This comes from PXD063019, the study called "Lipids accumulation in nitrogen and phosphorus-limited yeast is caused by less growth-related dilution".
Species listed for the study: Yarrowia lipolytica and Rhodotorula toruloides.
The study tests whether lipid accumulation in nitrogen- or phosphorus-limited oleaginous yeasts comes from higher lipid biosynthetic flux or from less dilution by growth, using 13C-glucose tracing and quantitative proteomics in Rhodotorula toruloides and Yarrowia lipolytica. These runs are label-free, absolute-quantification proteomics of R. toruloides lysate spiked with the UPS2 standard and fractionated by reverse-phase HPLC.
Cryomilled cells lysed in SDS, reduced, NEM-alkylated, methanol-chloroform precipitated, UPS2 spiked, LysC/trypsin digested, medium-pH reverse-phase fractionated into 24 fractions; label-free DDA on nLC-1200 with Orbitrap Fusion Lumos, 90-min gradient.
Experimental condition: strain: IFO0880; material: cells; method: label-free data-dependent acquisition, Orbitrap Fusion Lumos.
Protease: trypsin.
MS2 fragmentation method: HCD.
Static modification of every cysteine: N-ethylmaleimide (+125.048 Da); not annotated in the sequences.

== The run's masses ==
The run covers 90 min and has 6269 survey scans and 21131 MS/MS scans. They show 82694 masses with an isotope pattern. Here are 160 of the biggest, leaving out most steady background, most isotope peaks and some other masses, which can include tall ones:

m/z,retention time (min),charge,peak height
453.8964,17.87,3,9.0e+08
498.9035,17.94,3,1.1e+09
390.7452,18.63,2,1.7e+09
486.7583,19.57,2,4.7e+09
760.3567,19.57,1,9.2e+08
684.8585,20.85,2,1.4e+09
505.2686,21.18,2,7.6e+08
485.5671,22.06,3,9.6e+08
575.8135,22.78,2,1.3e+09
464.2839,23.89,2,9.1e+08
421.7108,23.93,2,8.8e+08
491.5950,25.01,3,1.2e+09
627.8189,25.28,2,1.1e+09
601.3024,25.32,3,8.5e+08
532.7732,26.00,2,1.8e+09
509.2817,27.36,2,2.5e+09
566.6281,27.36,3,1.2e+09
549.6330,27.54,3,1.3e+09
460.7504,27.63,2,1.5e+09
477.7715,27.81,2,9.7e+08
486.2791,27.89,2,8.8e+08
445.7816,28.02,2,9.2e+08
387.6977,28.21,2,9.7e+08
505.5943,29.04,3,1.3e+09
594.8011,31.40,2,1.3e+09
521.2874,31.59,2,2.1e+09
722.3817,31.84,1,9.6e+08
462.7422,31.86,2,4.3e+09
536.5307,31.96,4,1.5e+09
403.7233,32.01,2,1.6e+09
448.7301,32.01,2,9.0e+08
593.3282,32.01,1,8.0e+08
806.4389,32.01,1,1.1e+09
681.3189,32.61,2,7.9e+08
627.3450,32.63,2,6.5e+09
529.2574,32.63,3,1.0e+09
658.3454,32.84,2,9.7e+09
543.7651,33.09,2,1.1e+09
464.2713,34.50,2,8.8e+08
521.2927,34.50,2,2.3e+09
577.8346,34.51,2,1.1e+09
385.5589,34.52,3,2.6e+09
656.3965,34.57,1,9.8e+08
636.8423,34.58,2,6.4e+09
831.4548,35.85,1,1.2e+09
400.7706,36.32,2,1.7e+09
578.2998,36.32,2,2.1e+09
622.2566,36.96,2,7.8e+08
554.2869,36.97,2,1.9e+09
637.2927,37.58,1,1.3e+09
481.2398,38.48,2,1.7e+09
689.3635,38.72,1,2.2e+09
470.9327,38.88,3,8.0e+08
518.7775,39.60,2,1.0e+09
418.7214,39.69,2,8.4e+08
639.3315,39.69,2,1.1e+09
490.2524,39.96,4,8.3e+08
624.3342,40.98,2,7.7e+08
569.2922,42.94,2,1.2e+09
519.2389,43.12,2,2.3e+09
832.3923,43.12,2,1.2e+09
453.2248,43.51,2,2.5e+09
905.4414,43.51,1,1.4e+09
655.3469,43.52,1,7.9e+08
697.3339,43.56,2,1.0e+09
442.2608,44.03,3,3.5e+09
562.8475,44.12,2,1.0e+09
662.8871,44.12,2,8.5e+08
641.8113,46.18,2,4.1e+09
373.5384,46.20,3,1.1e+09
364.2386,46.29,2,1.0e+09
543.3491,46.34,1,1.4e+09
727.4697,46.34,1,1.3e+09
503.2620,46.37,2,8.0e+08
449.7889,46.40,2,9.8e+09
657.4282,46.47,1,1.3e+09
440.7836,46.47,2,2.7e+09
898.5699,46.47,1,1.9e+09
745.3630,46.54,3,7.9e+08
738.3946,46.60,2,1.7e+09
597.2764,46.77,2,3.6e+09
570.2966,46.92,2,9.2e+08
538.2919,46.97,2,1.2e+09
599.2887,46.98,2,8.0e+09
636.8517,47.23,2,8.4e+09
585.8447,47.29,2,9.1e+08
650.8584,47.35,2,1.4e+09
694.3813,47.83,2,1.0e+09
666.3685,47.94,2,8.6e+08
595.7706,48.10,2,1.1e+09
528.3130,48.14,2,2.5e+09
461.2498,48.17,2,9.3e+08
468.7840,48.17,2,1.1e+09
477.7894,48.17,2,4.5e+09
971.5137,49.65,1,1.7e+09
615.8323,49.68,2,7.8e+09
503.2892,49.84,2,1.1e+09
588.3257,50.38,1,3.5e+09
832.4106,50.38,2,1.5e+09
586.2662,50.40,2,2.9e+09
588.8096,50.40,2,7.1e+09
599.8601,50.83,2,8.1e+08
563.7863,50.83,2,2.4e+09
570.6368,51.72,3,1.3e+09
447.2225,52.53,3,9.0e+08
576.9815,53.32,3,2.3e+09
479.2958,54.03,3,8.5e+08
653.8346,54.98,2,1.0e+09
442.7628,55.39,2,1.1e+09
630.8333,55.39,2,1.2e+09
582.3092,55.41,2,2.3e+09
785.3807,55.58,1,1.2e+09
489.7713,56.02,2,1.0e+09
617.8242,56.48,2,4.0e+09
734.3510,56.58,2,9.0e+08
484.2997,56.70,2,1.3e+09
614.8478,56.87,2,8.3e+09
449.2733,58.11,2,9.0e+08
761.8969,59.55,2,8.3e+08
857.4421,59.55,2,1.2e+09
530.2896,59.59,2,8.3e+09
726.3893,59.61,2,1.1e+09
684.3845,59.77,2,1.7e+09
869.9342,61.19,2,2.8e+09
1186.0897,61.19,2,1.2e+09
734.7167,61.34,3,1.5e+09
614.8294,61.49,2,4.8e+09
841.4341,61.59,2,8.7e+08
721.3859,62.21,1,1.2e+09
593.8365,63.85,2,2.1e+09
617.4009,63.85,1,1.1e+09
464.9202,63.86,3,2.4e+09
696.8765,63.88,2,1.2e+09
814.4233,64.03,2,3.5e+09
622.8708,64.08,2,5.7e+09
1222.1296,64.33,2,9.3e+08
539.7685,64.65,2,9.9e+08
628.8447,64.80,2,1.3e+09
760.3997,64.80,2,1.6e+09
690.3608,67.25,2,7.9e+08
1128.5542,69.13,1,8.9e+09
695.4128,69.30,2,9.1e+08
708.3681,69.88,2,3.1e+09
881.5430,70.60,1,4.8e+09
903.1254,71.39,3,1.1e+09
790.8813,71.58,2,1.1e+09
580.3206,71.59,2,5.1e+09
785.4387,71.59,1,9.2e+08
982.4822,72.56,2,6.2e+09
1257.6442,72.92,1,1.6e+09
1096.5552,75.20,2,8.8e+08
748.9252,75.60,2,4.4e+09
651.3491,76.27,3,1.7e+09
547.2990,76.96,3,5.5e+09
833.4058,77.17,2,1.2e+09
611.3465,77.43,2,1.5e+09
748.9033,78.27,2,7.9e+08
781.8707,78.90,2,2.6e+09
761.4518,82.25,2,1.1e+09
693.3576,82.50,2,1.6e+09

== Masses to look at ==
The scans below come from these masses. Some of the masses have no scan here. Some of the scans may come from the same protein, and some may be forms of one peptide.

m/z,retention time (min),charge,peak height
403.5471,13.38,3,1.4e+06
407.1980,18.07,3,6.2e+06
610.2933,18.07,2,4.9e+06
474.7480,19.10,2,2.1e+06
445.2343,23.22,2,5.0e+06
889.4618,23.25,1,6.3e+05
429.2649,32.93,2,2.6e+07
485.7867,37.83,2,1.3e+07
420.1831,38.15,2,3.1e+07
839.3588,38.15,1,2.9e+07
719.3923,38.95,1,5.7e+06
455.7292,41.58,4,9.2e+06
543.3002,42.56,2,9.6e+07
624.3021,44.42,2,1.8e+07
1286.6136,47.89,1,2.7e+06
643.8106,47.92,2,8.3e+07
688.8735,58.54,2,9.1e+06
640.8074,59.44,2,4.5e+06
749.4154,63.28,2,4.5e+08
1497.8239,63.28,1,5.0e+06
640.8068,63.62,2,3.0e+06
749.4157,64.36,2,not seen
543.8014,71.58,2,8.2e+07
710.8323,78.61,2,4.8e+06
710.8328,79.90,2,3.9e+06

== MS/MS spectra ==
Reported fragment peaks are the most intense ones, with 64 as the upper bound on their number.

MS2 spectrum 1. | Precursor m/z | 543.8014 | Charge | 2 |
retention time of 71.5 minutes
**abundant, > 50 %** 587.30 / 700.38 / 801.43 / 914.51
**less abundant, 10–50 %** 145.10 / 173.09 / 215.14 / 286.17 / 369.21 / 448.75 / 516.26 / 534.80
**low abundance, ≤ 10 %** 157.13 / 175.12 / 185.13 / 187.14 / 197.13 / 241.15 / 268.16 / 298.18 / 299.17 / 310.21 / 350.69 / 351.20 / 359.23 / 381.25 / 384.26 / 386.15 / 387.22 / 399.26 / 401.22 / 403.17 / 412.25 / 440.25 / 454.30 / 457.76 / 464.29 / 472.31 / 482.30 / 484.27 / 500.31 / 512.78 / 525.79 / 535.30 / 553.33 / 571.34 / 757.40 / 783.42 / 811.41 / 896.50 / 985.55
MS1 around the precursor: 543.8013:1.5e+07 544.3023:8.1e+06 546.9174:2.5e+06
Possible sequences:
1. TALTLALCR, 0.99
Protein: P-loop containing nucleoside triphosphate hydrolase protein (AAT19DRAFT_10886, A0A2S9ZY75)
Ions assigned:
175.12,y1
403.17,y2
516.26,y3
587.30,y4
700.38,y5
350.69,y5(2+)
801.43,y6
401.22,y6(2+)
914.51,y7
457.76,y7(2+)
985.55,y8
173.09,b2
286.17,b3
387.22,b4
500.31,b5
571.34,b6
386.15,y2-17
783.42,y6-18
896.50,y7-18
448.75,y7-18(2+)
484.27,y8-18(2+)
268.16,b3-18
369.21,b4-18
482.30,b5-18
553.33,b6-18
145.10,a2
359.23,a4
472.31,a5
534.80,precursor-18(2+)
157.13,int(AL-28)
185.13,int(AL)
187.14,int(LT-28)
197.13,int(LT-18)
215.14,int(LT)
399.26,int(ALTL)

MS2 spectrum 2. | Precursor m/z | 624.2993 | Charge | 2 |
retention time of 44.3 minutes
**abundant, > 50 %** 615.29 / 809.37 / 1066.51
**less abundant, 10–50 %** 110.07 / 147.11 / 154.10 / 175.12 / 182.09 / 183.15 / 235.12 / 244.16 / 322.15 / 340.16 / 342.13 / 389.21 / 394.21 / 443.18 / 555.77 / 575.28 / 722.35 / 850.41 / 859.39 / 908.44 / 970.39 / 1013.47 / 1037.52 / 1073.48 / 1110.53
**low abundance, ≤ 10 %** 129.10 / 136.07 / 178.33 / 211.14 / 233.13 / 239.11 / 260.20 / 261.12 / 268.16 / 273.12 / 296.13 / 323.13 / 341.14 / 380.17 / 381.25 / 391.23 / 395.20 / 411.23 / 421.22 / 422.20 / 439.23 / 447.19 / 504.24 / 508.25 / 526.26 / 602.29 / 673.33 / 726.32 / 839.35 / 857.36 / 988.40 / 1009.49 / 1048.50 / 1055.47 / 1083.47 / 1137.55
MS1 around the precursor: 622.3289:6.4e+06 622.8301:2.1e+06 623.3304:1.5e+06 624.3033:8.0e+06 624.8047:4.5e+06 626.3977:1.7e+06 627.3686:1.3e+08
Possible sequences:
1. HPYADAAMMLK, 0.95
Protein: BY PROTMAP: gi|342319080|gb|EGU11031.1| putative Microtubule-associated protein [Rhodotorula glutinis ATCC 204091] (FGENESH: predicted gene_3.180, A0A0K3CAH9)
Ions assigned:
147.11,y1
260.20,y2
391.23,y3
850.41,y8
1013.47,y9
1110.53,y10
555.77,y10(2+)
235.12,b2
726.32,b7
857.36,b8
988.40,b9
129.10,y1-18
380.17,b3-18
839.35,b8-18
970.39,b9-18
1083.47,b10-18
615.29,precursor-18(2+)
447.19,int(PYAD)
110.07,immonium H
136.07,immonium Y

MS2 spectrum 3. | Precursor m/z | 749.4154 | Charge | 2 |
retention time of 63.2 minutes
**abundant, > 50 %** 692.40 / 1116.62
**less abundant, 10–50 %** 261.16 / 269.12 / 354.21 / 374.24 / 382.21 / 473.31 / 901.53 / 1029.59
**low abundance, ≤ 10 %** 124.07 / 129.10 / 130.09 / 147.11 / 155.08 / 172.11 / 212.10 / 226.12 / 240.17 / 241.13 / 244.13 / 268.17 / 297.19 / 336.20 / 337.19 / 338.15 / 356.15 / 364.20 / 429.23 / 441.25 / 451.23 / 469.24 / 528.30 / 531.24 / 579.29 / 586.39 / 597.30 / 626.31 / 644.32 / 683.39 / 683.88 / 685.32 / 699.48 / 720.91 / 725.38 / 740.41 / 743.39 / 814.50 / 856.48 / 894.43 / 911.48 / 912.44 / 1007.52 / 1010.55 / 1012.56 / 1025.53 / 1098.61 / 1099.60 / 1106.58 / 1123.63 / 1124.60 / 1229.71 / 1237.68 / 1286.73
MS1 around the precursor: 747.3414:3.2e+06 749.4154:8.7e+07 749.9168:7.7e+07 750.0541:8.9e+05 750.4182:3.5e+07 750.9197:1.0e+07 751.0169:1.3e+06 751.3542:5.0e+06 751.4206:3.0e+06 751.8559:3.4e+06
Possible sequences:
1. GGPGISQSDLLVINK, 0.99
Protein: P-loop containing nucleoside triphosphate hydrolase protein (AAT19DRAFT_10886, A0A2S9ZY75)
Ions assigned:
147.11,y1
261.16,y2
374.24,y3
473.31,y4
586.39,y5
699.48,y6
814.50,y7
901.53,y8
1029.59,y9
1116.62,y10
1229.71,y11
1286.73,y12
692.40,y13(2+)
720.91,y14(2+)
212.10,b3
269.12,b4
382.21,b5
469.24,b6
597.30,b7
912.44,b10
1025.53,b11
1124.60,b12
1237.68,b13
129.10,y1-18
130.09,y1-17
244.13,y2-17
1012.56,y9-17
1098.61,y10-18
1099.60,y10-17
683.39,y13-18(2+)
683.88,y13-17(2+)
364.20,b5-18
451.23,b6-18
579.29,b7-18
894.43,b10-18
1007.52,b11-18
1106.58,b12-18
241.13,a4
354.21,a5
441.25,a6
740.41,precursor-18(2+)
155.08,int(GP)
268.17,int(PGI)
429.23,int(SDLL)

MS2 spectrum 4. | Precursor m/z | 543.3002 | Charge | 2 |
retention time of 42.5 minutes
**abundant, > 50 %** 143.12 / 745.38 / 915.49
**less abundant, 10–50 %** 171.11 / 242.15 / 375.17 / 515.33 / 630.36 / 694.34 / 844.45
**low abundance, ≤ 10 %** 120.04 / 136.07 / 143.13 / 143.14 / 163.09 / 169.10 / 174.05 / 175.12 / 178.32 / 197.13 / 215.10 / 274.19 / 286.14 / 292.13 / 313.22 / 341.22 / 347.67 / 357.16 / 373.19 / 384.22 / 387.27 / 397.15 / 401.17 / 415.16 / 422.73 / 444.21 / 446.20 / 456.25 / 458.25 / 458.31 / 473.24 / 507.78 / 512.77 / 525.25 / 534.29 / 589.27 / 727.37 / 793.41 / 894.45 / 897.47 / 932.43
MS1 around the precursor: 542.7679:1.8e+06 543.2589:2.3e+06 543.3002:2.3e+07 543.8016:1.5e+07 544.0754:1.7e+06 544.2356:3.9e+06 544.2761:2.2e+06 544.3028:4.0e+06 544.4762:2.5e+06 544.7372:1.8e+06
Possible sequences:
1. AVAVDDGALVR, 0.99
Protein: BY PROTMAP: gi|472583530|gb|EMS21163.1| translation Initiation factor eIF-4e-like domain protein [Rhodosporidium toruloides NP11] (FGENESH: predicted gene_1.268, A0A0K3C6Y2)
Ions assigned:
175.12,y1
274.19,y2
387.27,y3
458.31,y4
515.33,y5
630.36,y6
745.38,y7
844.45,y8
422.73,y8(2+)
915.49,y9
458.25,y9(2+)
507.78,y10(2+)
171.11,b2
242.15,b3
341.22,b4
456.25,b5
727.37,y7-18
897.47,y9-18
143.12,a2
313.22,a4
534.29,precursor-18(2+)
215.10,int(VD)
286.14,int(AVD)
401.17,int(AVDD)

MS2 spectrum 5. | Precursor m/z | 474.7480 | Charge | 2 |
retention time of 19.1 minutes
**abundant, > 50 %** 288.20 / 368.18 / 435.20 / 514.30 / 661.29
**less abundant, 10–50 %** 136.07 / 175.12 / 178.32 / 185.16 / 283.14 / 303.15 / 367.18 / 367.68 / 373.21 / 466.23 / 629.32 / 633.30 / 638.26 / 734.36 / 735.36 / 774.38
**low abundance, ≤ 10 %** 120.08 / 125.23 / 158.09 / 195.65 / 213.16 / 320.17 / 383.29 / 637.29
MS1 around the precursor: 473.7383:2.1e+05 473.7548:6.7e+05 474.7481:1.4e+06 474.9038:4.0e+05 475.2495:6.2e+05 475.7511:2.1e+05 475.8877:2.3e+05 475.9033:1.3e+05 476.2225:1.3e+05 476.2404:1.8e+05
Possible sequences:
1. YRDPEIR, 0.90
Protein: Uncharacterized protein (AAT19DRAFT_16243, A0A2T0A677)
Ions assigned:
175.12,y1
288.20,y2
514.30,y4
629.32,y5
320.17,b2
435.20,b3
661.29,b5
774.38,b6
158.09,y1-17
303.15,b2-17
633.30,a5
466.23,precursor-17(2+)
136.07,immonium Y

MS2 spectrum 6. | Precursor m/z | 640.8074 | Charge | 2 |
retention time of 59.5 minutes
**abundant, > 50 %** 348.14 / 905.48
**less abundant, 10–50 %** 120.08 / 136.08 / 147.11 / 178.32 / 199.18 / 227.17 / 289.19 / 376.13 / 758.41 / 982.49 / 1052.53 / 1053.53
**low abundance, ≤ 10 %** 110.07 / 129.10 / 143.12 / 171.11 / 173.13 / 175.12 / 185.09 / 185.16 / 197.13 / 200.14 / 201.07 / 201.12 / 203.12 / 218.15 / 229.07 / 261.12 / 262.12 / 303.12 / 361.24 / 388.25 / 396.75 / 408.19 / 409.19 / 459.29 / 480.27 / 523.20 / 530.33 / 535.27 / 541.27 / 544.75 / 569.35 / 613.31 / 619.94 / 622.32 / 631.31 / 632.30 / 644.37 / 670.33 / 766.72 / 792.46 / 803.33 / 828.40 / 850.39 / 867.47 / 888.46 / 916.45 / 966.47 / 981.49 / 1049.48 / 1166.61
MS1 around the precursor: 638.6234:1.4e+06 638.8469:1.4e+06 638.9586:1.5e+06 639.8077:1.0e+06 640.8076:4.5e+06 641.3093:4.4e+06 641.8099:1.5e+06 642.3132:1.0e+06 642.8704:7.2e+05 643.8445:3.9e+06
Possible sequences:
1. CFFNNAAVAAK, 0.99
Protein: histone deacetylase (RHTO0S_04e11804g, A0A061ARW6)
Ions assigned:
147.11,y1
218.15,y2
289.19,y3
388.25,y4
459.29,y5
530.33,y6
644.37,y7
758.41,y8
905.48,y9
376.13,b2
523.20,b3
129.10,y1-18
200.14,y2-18
201.12,y2-17
888.46,y9-17
201.07,a1
348.14,a2
632.30,precursor-17(2+)
143.12,int(AV-28)
171.11,int(AV)
262.12,int(FN)
409.19,int(FFN)
120.08,immonium F

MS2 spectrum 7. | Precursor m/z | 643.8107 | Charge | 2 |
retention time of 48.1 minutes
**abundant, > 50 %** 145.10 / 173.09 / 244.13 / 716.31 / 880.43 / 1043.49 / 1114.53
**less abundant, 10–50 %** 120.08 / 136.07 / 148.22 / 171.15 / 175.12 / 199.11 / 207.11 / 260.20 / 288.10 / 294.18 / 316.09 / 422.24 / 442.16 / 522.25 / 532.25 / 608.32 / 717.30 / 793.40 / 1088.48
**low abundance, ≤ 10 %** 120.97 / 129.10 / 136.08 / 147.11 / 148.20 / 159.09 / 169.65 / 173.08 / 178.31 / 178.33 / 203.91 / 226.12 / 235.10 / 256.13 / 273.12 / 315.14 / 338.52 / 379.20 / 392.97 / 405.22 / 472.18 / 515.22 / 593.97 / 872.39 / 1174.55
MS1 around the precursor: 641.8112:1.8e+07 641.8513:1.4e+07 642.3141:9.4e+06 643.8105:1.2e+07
Possible sequences:
1. TAAYSGQWQFK, 0.99
Protein: BY PROTMAP: gi|472582650|gb|EMS20328.1| glycoside hydrolase family 18 protein [Rhodosporidium toruloides NP11] gi|647399029|emb|CDR43393.1| RHTO0S08e01332g1_1 [Rhodosporidium toruloides] (FGENESH: predicted gene_5.310, A0A0K3CAX9)
Ions assigned:
147.11,y1
294.18,y2
422.24,y3
608.32,y4
793.40,y6
880.43,y7
1043.49,y8
522.25,y8(2+)
1114.53,y9
173.09,b2
244.13,b3
129.10,y1-18
405.22,y3-17
226.12,b3-18
145.10,a2
273.12,int(SGQ)
315.14,int(QW)
120.08,immonium F
136.07,immonium Y
159.09,immonium W

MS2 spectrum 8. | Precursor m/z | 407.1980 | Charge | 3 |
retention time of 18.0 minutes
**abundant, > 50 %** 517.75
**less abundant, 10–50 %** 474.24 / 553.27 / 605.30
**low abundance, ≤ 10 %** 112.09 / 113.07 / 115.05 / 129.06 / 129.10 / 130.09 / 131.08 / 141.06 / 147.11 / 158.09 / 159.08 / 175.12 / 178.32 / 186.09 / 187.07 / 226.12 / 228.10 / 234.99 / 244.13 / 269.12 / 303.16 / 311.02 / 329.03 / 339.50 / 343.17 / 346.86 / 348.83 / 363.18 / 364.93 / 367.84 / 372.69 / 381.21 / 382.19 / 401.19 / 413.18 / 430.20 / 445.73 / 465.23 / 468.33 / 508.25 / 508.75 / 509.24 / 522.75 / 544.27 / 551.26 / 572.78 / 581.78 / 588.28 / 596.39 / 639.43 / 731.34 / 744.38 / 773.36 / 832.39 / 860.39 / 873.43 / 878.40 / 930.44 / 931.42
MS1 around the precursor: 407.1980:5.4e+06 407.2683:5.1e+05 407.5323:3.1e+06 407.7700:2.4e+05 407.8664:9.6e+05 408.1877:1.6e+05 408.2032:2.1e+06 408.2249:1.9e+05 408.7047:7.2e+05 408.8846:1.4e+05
Possible sequences:
1. GGASGERPGFER, 0.99
Protein: BY PROTMAP: gi|472587509|gb|EMS25005.1| cohesin complex subunit SA-1/2 [Rhodosporidium toruloides NP11] gi|647398558|emb|CDR42575.1| RHTO0S07e01508g1_1 [Rhodosporidium toruloides] (FGENESH: predicted gene_7.15, A0A0K3CDJ1)
Ions assigned:
175.12,y1
226.12,y3(2+)
508.25,y4
605.30,y5
303.16,y5(2+)
381.21,y6(2+)
445.73,y7(2+)
474.24,y8(2+)
517.75,y9(2+)
553.27,y10(2+)
581.78,y11(2+)
115.05,b2
186.09,b3
588.28,y5-17
744.38,y6-17
372.69,y6-17(2+)
873.43,y7-17
930.44,y8-17
465.23,y8-18(2+)
508.75,y9-18(2+)
509.24,y9-17(2+)
544.27,y10-18(2+)
572.78,y11-18(2+)
158.09,a3
401.19,precursor-18(3+)
129.06,int(GA)
131.08,int(AS-28)
141.06,int(AS-18)
159.08,int(AS)
187.07,int(GE)
343.17,int(GER)
430.20,int(SGER)
112.09,immonium R-17

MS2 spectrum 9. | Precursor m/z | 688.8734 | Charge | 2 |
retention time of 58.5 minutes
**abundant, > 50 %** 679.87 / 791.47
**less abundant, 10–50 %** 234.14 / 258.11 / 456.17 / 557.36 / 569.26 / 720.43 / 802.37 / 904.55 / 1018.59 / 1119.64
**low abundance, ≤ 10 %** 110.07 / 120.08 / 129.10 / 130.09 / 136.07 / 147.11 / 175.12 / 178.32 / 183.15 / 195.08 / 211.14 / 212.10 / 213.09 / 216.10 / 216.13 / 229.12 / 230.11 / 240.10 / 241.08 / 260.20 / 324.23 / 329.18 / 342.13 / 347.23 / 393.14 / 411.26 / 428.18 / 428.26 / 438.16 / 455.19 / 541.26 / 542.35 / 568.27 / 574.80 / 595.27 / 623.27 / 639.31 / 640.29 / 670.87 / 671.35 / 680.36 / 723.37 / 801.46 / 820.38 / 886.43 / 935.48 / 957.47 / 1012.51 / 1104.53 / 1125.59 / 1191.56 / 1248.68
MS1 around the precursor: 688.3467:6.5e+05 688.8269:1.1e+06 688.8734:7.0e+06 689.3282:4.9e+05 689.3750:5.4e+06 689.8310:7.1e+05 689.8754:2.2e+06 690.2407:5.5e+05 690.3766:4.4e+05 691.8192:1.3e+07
Possible sequences:
1. QETNLAYPLISK, 0.99
Protein: BY PROTMAP: gi|472587509|gb|EMS25005.1| cohesin complex subunit SA-1/2 [Rhodosporidium toruloides NP11] gi|647398558|emb|CDR42575.1| RHTO0S07e01508g1_1 [Rhodosporidium toruloides] (FGENESH: predicted gene_7.15, A0A0K3CDJ1)
Ions assigned:
147.11,y1
234.14,y2
347.23,y3
557.36,y5
720.43,y6
791.47,y7
904.55,y8
1018.59,y9
1119.64,y10
1248.68,y11
258.11,b2
820.38,b7
129.10,y1-18
130.09,y1-17
216.13,y2-18
240.10,b2-18
241.08,b2-17
342.13,b3-17
455.19,b4-18
456.17,b4-17
568.27,b5-18
569.26,b5-17
639.31,b6-18
640.29,b6-17
802.37,b7-18
1012.51,b9-18
1125.59,b10-18
230.11,a2
679.87,precursor-18(2+)
680.36,precursor-17(2+)
183.15,int(PL-28)
211.14,int(PL)
216.10,int(TN)
324.23,int(PLI)
329.18,int(TNL)
411.26,int(PLIS)
136.07,immonium Y

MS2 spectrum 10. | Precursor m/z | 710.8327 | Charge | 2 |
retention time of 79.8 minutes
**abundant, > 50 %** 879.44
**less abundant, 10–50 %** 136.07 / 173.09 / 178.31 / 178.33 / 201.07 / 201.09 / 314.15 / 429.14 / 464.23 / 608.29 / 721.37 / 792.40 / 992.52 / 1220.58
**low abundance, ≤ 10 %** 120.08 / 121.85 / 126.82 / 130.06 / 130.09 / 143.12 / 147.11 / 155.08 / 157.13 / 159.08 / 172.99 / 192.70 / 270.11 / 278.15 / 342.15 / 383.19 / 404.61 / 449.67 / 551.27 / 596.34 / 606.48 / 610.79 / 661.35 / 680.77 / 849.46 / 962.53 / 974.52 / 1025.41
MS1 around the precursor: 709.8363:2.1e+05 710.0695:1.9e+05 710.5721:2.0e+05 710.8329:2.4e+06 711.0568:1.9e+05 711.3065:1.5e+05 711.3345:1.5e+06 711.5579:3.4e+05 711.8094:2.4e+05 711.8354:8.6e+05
Possible sequences:
1. AECISALGSWMK, 0.99
Protein: BY PROTMAP: gi|472587509|gb|EMS25005.1| cohesin complex subunit SA-1/2 [Rhodosporidium toruloides NP11] gi|647398558|emb|CDR42575.1| RHTO0S07e01508g1_1 [Rhodosporidium toruloides] (FGENESH: predicted gene_7.15, A0A0K3CDJ1)
Ions assigned:
147.11,y1
278.15,y2
464.23,y3
551.27,y4
608.29,y5
721.37,y6
792.40,y7
879.44,y8
992.52,y9
1220.58,y10
610.79,y10(2+)
201.09,b2
429.14,b3
130.09,y1-17
173.09,a2
159.08,int(SA)
314.15,int(CI-28)
342.15,int(CI)

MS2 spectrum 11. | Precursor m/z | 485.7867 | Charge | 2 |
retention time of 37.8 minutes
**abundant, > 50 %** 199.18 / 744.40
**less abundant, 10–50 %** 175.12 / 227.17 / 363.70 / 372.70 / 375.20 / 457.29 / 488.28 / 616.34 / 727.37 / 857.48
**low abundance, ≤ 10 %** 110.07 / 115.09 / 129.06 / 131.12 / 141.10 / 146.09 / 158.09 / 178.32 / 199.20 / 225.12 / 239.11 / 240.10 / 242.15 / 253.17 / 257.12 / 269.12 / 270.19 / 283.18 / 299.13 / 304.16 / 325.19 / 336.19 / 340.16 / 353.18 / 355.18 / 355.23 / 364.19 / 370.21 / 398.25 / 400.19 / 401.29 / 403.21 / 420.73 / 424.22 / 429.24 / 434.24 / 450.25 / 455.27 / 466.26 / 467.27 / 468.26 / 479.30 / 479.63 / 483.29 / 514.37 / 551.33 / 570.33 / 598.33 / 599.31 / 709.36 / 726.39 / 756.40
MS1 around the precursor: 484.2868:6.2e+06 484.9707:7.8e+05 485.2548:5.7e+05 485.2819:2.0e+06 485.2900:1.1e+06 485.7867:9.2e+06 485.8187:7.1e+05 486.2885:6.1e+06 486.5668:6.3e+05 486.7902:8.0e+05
Possible sequences:
1. LLQQIAER, 0.99
Protein: BY PROTMAP: gi|342319080|gb|EGU11031.1| putative Microtubule-associated protein [Rhodotorula glutinis ATCC 204091] (FGENESH: predicted gene_3.180, A0A0K3CAH9)
Ions assigned:
175.12,y1
304.16,y2
375.20,y3
488.28,y4
616.34,y5
744.40,y6
372.70,y6(2+)
857.48,y7
429.24,y7(2+)
227.17,b2
355.23,b3
483.29,b4
158.09,y1-17
598.33,y5-18
599.31,y5-17
726.39,y6-18
727.37,y6-17
363.70,y6-18(2+)
364.19,y6-17(2+)
420.73,y7-17(2+)
466.26,b4-17
199.18,a2
242.15,int(LQ)
257.12,int(QQ)
370.21,int(LQQ)

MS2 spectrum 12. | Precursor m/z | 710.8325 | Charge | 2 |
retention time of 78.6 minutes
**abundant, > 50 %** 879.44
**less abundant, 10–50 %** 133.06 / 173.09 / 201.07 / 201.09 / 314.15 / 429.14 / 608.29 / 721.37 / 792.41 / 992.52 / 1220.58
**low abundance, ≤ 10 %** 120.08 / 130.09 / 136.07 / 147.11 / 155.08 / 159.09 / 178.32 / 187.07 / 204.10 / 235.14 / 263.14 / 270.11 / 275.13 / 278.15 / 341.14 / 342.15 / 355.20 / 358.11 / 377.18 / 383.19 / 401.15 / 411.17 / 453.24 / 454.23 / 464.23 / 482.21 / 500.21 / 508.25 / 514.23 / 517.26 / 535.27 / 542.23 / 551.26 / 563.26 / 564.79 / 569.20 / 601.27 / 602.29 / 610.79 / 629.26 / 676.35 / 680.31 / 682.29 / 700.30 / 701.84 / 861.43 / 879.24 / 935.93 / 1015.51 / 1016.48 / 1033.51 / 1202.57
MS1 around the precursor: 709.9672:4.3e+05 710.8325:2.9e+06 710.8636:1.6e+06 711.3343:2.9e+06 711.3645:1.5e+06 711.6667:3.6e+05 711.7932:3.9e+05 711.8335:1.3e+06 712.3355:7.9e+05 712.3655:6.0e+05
Same precursor as scan 10. The peaks in common include scan 10's y4, y5, y6, y7, y8, y9, y10 and y10(2+).
Possible sequences:
1. AECISALGSWMK, 0.99
Protein: BY PROTMAP: gi|472587509|gb|EMS25005.1| cohesin complex subunit SA-1/2 [Rhodosporidium toruloides NP11] gi|647398558|emb|CDR42575.1| RHTO0S07e01508g1_1 [Rhodosporidium toruloides] (FGENESH: predicted gene_7.15, A0A0K3CDJ1)
Ions assigned:
147.11,y1
278.15,y2
464.23,y3
551.26,y4
608.29,y5
721.37,y6
792.41,y7
879.44,y8
992.52,y9
1220.58,y10
610.79,y10(2+)
201.09,b2
429.14,b3
542.23,b4
629.26,b5
700.30,b6
130.09,y1-17
861.43,y8-18
1202.57,y10-18
682.29,b6-18
173.09,a2
401.15,a3
514.23,a4
601.27,a5
314.15,int(CI-28)
342.15,int(CI)
358.11,int(EC)
500.21,int(CISA)
159.09,immonium W

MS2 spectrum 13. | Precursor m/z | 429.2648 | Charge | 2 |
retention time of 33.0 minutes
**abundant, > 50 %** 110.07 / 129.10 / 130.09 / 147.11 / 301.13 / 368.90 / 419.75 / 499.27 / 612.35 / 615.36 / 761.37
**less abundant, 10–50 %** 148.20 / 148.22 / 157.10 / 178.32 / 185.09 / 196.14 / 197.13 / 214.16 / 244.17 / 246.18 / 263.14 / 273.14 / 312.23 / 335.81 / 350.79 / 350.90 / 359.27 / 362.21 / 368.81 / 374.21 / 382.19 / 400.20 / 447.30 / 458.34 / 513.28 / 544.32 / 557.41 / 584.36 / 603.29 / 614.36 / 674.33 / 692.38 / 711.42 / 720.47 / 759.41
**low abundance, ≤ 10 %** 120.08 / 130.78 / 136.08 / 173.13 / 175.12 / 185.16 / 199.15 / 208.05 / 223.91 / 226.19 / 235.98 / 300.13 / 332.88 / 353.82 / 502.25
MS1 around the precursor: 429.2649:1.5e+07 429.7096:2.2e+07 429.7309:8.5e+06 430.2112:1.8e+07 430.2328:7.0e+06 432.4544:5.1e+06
Possible sequences:
1. HYVVLVK, 0.99
Protein: BY PROTMAP: gi|472587509|gb|EMS25005.1| cohesin complex subunit SA-1/2 [Rhodosporidium toruloides NP11] gi|647398558|emb|CDR42575.1| RHTO0S07e01508g1_1 [Rhodosporidium toruloides] (FGENESH: predicted gene_7.15, A0A0K3CDJ1)
Ions assigned:
147.11,y1
246.18,y2
359.27,y3
458.34,y4
557.41,y5
720.47,y6
301.13,b2
400.20,b3
499.27,b4
612.35,b5
711.42,b6
129.10,y1-18
130.09,y1-17
382.19,b3-18
273.14,a2
584.36,a5
199.15,int(VV)
263.14,int(YV)
312.23,int(VVL)
362.21,int(YVV)
110.07,immonium H
136.08,immonium Y

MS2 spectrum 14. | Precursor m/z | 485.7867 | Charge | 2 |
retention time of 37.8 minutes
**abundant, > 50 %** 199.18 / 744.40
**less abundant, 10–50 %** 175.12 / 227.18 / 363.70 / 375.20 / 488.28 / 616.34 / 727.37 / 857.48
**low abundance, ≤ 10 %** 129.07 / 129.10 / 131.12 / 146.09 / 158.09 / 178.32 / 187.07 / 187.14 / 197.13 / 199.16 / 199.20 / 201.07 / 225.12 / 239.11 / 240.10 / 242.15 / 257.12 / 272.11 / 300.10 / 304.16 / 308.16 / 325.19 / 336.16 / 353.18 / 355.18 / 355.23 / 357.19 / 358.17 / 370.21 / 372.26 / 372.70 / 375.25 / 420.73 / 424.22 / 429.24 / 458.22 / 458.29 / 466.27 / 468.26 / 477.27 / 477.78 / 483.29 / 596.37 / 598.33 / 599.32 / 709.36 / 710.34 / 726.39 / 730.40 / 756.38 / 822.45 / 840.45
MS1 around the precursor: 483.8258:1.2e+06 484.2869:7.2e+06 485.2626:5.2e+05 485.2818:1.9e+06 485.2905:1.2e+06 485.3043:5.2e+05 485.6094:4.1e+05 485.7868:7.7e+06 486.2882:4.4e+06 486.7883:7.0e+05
Same precursor as scan 11 and at about the same time. The peaks in common include scan 11's y2, y3, y4, y5, y6, y6(2+), y7 and y7(2+).
Possible sequences:
1. LLQQIAER, 0.99
Protein: BY PROTMAP: gi|342319080|gb|EGU11031.1| putative Microtubule-associated protein [Rhodotorula glutinis ATCC 204091] (FGENESH: predicted gene_3.180, A0A0K3CAH9)
Ions assigned:
175.12,y1
304.16,y2
375.20,y3
488.28,y4
616.34,y5
744.40,y6
372.70,y6(2+)
857.48,y7
429.24,y7(2+)
227.18,b2
355.23,b3
483.29,b4
596.37,b5
158.09,y1-17
357.19,y3-18
358.17,y3-17
598.33,y5-18
599.32,y5-17
726.39,y6-18
727.37,y6-17
363.70,y6-18(2+)
420.73,y7-17(2+)
199.18,a2
477.27,precursor-17(2+)
242.15,int(LQ)
257.12,int(QQ)
370.21,int(LQQ)

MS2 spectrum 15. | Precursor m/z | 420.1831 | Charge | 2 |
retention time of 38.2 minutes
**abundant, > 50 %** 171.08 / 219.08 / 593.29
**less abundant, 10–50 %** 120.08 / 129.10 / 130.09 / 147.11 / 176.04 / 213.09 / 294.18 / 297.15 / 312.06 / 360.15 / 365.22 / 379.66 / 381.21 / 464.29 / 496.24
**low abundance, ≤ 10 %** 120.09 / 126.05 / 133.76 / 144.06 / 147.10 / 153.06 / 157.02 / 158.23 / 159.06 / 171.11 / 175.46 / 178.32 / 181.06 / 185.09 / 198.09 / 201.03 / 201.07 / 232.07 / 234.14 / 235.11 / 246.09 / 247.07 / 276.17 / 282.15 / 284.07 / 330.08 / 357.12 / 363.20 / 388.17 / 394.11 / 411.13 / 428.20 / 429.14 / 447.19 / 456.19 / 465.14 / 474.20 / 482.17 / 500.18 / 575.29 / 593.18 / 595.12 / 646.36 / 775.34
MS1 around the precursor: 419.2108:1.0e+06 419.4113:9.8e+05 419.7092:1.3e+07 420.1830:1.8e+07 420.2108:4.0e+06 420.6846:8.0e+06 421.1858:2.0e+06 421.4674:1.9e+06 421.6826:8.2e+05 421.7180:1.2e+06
Possible sequences:
1. DMPDFSK, 0.90
Protein: P-loop containing nucleoside triphosphate hydrolase protein (AAT19DRAFT_10886, A0A2S9ZY75)
Ions assigned:
147.11,y1
234.14,y2
381.21,y3
496.24,y4
593.29,y5
297.15,y5(2+)
247.07,b2
129.10,y1-18
130.09,y1-17
363.20,y3-18
575.29,y5-18
219.08,a2
185.09,int(PD-28)
213.09,int(PD)
235.11,int(FS)
360.15,int(PDF)
447.19,int(PDFS)
120.08,immonium F

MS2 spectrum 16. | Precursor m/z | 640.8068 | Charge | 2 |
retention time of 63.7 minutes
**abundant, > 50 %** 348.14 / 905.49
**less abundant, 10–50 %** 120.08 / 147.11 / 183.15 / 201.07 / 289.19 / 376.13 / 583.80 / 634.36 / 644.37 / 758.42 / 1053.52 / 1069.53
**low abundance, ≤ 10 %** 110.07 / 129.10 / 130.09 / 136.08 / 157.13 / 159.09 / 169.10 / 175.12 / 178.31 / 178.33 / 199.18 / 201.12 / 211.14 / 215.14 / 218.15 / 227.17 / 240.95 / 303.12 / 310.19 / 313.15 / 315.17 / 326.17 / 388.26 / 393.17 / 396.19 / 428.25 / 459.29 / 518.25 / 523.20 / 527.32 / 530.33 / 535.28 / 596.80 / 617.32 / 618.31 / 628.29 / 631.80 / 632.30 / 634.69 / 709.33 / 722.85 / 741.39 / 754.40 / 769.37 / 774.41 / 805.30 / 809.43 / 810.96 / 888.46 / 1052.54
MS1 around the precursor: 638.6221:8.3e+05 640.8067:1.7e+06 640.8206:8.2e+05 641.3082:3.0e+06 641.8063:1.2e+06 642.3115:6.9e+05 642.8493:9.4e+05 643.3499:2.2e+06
The same precursor as scan 6, but 4 min later. The peaks in common include scan 6's y2, y3, y4, y5, y6, y7, y8 and y9.
Possible sequences:
1. CFFNNAAVAAK, 0.99
Protein: histone deacetylase (RHTO0S_04e11804g, A0A061ARW6)
Ions assigned:
147.11,y1
218.15,y2
289.19,y3
388.26,y4
459.29,y5
530.33,y6
644.37,y7
758.42,y8
905.49,y9
1052.54,y10
376.13,b2
523.20,b3
129.10,y1-18
130.09,y1-17
201.12,y2-17
741.39,y8-17
888.46,y9-17
805.30,b6-17
201.07,a1
348.14,a2
631.80,precursor-18(2+)
632.30,precursor-17(2+)
120.08,immonium F

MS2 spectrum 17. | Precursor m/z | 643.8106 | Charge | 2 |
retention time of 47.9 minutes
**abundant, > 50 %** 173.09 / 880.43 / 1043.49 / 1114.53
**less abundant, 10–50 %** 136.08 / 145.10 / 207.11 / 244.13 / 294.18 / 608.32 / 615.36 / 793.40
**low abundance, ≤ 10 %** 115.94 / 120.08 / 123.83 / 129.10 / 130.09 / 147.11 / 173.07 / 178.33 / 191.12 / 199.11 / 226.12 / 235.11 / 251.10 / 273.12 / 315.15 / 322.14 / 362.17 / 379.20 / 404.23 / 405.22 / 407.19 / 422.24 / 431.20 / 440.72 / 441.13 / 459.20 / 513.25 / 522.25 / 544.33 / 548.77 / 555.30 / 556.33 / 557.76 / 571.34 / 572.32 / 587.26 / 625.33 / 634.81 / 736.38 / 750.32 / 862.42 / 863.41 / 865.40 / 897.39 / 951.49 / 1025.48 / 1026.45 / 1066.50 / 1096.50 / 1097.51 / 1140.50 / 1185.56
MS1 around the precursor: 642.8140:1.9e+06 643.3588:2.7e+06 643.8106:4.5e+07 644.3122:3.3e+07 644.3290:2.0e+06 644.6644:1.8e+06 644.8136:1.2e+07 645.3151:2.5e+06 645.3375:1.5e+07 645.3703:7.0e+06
The same precursor as scan 7 and at about the same time. Shared peaks include that scan's y2, y3, y4, y6, y7, y8, y8(2+) and y9.
Possible sequences:
1. TAAYSGQWQFK, 0.99
Protein: BY PROTMAP: gi|472582650|gb|EMS20328.1| glycoside hydrolase family 18 protein [Rhodosporidium toruloides NP11] gi|647399029|emb|CDR43393.1| RHTO0S08e01332g1_1 [Rhodosporidium toruloides] (FGENESH: predicted gene_5.310, A0A0K3CAX9)
Ions assigned:
147.11,y1
294.18,y2
422.24,y3
608.32,y4
736.38,y5
793.40,y6
880.43,y7
440.72,y7(2+)
1043.49,y8
522.25,y8(2+)
1114.53,y9
557.76,y9(2+)
1185.56,y10
173.09,b2
244.13,b3
407.19,b4
1140.50,b10
129.10,y1-18
130.09,y1-17
404.23,y3-18
405.22,y3-17
862.42,y7-18
863.41,y7-17
1025.48,y8-18
513.25,y8-18(2+)
1097.51,y9-17
548.77,y9-18(2+)
226.12,b3-18
145.10,a2
379.20,a4
634.81,precursor-18(2+)
207.11,int(AY-28)
235.11,int(AY)
251.10,int(YS)
315.15,int(QW)
322.14,int(AYS)
459.20,int(SGQW)
120.08,immonium F
136.08,immonium Y

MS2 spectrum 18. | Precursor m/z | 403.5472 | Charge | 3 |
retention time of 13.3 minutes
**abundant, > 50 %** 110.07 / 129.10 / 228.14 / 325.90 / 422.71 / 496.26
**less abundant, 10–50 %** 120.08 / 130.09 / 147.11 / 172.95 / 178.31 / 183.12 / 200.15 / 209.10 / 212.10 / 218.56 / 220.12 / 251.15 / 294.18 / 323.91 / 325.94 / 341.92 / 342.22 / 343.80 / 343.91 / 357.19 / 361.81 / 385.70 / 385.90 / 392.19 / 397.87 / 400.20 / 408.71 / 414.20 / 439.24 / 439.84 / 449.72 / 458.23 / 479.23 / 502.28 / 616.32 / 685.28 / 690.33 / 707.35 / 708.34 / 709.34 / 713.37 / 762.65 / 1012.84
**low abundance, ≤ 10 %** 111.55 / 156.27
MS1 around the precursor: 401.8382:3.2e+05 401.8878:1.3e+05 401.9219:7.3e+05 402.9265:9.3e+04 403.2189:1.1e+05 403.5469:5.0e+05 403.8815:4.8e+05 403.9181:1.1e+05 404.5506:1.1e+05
Possible sequences:
1. RAPNGPNHAFK, 0.99
Protein: BY PROTMAP: gi|342319080|gb|EGU11031.1| putative Microtubule-associated protein [Rhodotorula glutinis ATCC 204091] (FGENESH: predicted gene_3.180, A0A0K3CAH9)
Ions assigned:
147.11,y1
294.18,y2
502.28,y4
616.32,y5
713.37,y6
357.19,y6(2+)
385.70,y7(2+)
228.14,b2
439.24,b4
220.12,b4(2+)
496.26,b5
707.35,b7
422.71,b8(2+)
458.23,b9(2+)
129.10,y1-18
130.09,y1-17
479.23,b5-17
690.33,b7-17
414.20,b8-17(2+)
449.72,b9-17(2+)
200.15,a2
397.87,precursor-17(3+)
209.10,int(HA)
212.10,int(PN)
110.07,immonium H
120.08,immonium F

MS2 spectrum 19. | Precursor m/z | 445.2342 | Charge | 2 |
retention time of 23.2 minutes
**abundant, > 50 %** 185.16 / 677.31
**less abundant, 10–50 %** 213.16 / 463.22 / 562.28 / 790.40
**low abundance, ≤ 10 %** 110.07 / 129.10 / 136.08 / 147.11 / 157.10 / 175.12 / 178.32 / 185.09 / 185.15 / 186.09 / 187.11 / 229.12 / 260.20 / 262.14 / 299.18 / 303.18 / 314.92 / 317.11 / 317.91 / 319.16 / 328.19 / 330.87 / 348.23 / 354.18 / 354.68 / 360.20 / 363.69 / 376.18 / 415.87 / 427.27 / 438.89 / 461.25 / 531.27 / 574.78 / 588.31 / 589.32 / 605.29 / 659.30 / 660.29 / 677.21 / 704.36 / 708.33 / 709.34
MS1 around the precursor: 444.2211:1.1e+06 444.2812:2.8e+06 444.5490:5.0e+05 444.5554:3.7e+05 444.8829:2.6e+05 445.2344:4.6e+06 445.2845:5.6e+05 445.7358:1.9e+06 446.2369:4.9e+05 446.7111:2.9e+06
Possible sequences:
1. VIDVSGGDK, 0.99
Protein: P-loop containing nucleoside triphosphate hydrolase protein (AAT19DRAFT_10886, A0A2S9ZY75)
Ions assigned:
147.11,y1
262.14,y2
319.16,y3
376.18,y4
463.22,y5
562.28,y6
677.31,y7
790.40,y8
213.16,b2
328.19,b3
129.10,y1-18
659.30,y7-18
660.29,y7-17
185.16,a2
187.11,int(VS)
229.12,int(ID)
317.11,int(SGGD)

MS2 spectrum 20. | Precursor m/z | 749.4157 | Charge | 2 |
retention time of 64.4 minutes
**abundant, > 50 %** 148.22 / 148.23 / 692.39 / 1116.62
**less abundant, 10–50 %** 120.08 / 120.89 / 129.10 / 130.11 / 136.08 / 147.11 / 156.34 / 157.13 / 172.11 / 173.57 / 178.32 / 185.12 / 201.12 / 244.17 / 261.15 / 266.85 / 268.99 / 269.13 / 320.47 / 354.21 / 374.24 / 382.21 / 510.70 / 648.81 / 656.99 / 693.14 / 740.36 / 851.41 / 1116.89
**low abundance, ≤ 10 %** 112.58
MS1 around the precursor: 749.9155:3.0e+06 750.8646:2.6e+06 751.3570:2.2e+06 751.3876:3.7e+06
The same precursor as scan 3. Shared peaks include that scan's b4, b5, y1, y2, y3, y10 and y13(2+).
Possible sequences:
1. GGPGISQSDLLVINK, 0.90
Protein: P-loop containing nucleoside triphosphate hydrolase protein (AAT19DRAFT_10886, A0A2S9ZY75)
Ions assigned:
147.11,y1
261.15,y2
374.24,y3
1116.62,y10
692.39,y13(2+)
269.13,b4
382.21,b5
129.10,y1-18
354.21,a5

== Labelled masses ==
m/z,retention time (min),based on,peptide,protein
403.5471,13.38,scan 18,RAPNGPNHAFK,BY PROTMAP: gi|342319080|gb|EGU11031.1| putative Microtubule-associated protein [Rhodotorula glutinis ATCC 204091] (A0A0K3CAH9)
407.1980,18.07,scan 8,GGASGERPGFER,BY PROTMAP: gi|472587509|gb|EMS25005.1| cohesin complex subunit SA-1/2 [Rhodosporidium toruloides NP11] gi|647398558|emb|CDR42575.1| RHTO0S07e01508g1_1 [Rhodosporidium toruloides] (A0A0K3CDJ1)
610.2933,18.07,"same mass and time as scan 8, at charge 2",GGASGERPGFER,BY PROTMAP: gi|472587509|gb|EMS25005.1| cohesin complex subunit SA-1/2 [Rhodosporidium toruloides NP11] gi|647398558|emb|CDR42575.1| RHTO0S07e01508g1_1 [Rhodosporidium toruloides] (A0A0K3CDJ1)
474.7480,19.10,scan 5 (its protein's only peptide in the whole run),YRDPEIR,Uncharacterized protein (A0A2T0A677) (rests on one peptide)
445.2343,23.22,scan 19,VIDVSGGDK,P-loop containing nucleoside triphosphate hydrolase protein (A0A2S9ZY75)
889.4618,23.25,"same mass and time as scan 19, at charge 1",VIDVSGGDK,P-loop containing nucleoside triphosphate hydrolase protein (A0A2S9ZY75)
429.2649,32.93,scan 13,HYVVLVK,BY PROTMAP: gi|472587509|gb|EMS25005.1| cohesin complex subunit SA-1/2 [Rhodosporidium toruloides NP11] gi|647398558|emb|CDR42575.1| RHTO0S07e01508g1_1 [Rhodosporidium toruloides] (A0A0K3CDJ1)
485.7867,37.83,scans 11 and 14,LLQQIAER,BY PROTMAP: gi|342319080|gb|EGU11031.1| putative Microtubule-associated protein [Rhodotorula glutinis ATCC 204091] (A0A0K3CAH9)
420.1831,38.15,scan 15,DMPDFSK,P-loop containing nucleoside triphosphate hydrolase protein (A0A2S9ZY75)
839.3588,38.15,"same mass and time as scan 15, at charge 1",DMPDFSK,P-loop containing nucleoside triphosphate hydrolase protein (A0A2S9ZY75)
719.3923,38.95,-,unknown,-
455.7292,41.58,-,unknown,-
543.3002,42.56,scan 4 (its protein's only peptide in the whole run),AVAVDDGALVR,BY PROTMAP: gi|472583530|gb|EMS21163.1| translation Initiation factor eIF-4e-like domain protein [Rhodosporidium toruloides NP11] (A0A0K3C6Y2) (rests on one peptide)
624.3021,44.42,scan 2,HPYADAAMMLK,BY PROTMAP: gi|342319080|gb|EGU11031.1| putative Microtubule-associated protein [Rhodotorula glutinis ATCC 204091] (A0A0K3CAH9)
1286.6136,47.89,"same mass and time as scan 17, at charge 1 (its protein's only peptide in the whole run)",TAAYSGQWQFK,BY PROTMAP: gi|472582650|gb|EMS20328.1| glycoside hydrolase family 18 protein [Rhodosporidium toruloides NP11] gi|647399029|emb|CDR43393.1| RHTO0S08e01332g1_1 [Rhodosporidium toruloides] (A0A0K3CAX9) (rests on one peptide)
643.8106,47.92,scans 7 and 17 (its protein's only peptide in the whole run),TAAYSGQWQFK,BY PROTMAP: gi|472582650|gb|EMS20328.1| glycoside hydrolase family 18 protein [Rhodosporidium toruloides NP11] gi|647399029|emb|CDR43393.1| RHTO0S08e01332g1_1 [Rhodosporidium toruloides] (A0A0K3CAX9) (rests on one peptide)
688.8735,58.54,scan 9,QETNLAYPLISK,BY PROTMAP: gi|472587509|gb|EMS25005.1| cohesin complex subunit SA-1/2 [Rhodosporidium toruloides NP11] gi|647398558|emb|CDR42575.1| RHTO0S07e01508g1_1 [Rhodosporidium toruloides] (A0A0K3CDJ1)
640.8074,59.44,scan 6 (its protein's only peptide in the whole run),CFFNNAAVAAK,histone deacetylase (A0A061ARW6) (rests on one peptide)
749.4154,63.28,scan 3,GGPGISQSDLLVINK,P-loop containing nucleoside triphosphate hydrolase protein (A0A2S9ZY75)
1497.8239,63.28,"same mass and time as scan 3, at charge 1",GGPGISQSDLLVINK,P-loop containing nucleoside triphosphate hydrolase protein (A0A2S9ZY75)
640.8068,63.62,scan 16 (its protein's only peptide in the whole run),CFFNNAAVAAK,histone deacetylase (A0A061ARW6) (rests on one peptide)
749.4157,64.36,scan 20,GGPGISQSDLLVINK,P-loop containing nucleoside triphosphate hydrolase protein (A0A2S9ZY75)
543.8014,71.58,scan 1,TALTLALCR,P-loop containing nucleoside triphosphate hydrolase protein (A0A2S9ZY75)
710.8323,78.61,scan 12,AECISALGSWMK,BY PROTMAP: gi|472587509|gb|EMS25005.1| cohesin complex subunit SA-1/2 [Rhodosporidium toruloides NP11] gi|647398558|emb|CDR42575.1| RHTO0S07e01508g1_1 [Rhodosporidium toruloides] (A0A0K3CDJ1)
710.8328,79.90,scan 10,AECISALGSWMK,BY PROTMAP: gi|472587509|gb|EMS25005.1| cohesin complex subunit SA-1/2 [Rhodosporidium toruloides NP11] gi|647398558|emb|CDR42575.1| RHTO0S07e01508g1_1 [Rhodosporidium toruloides] (A0A0K3CDJ1)

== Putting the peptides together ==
- Scans 1, 3, 15, 19 and 20: 4 peptides of P-loop containing nucleoside triphosphate hydrolase protein (AAT19DRAFT_10886, A0A2S9ZY75). These scans cover residues 60-66, 87-95, 191-199 and 204-218 of its 276 residues.
- Scans 2, 11, 14 and 18: 3 peptides of BY PROTMAP: gi|342319080|gb|EGU11031.1| putative Microtubule-associated protein [Rhodotorula glutinis ATCC 204091] (FGENESH: predicted gene_3.180, A0A0K3CAH9). These scans cover residues 498-508, 925-932 and 1039-1049 of its 1171 residues.
- Scans 8, 9, 10, 12 and 13: 4 peptides of BY PROTMAP: gi|472587509|gb|EMS25005.1| cohesin complex subunit SA-1/2 [Rhodosporidium toruloides NP11] gi|647398558|emb|CDR42575.1| RHTO0S07e01508g1_1 [Rhodosporidium toruloides] (FGENESH: predicted gene_7.15, A0A0K3CDJ1). These scans cover residues 226-237, 378-389, 1148-1154 and 1499-1510 of its 1530 residues.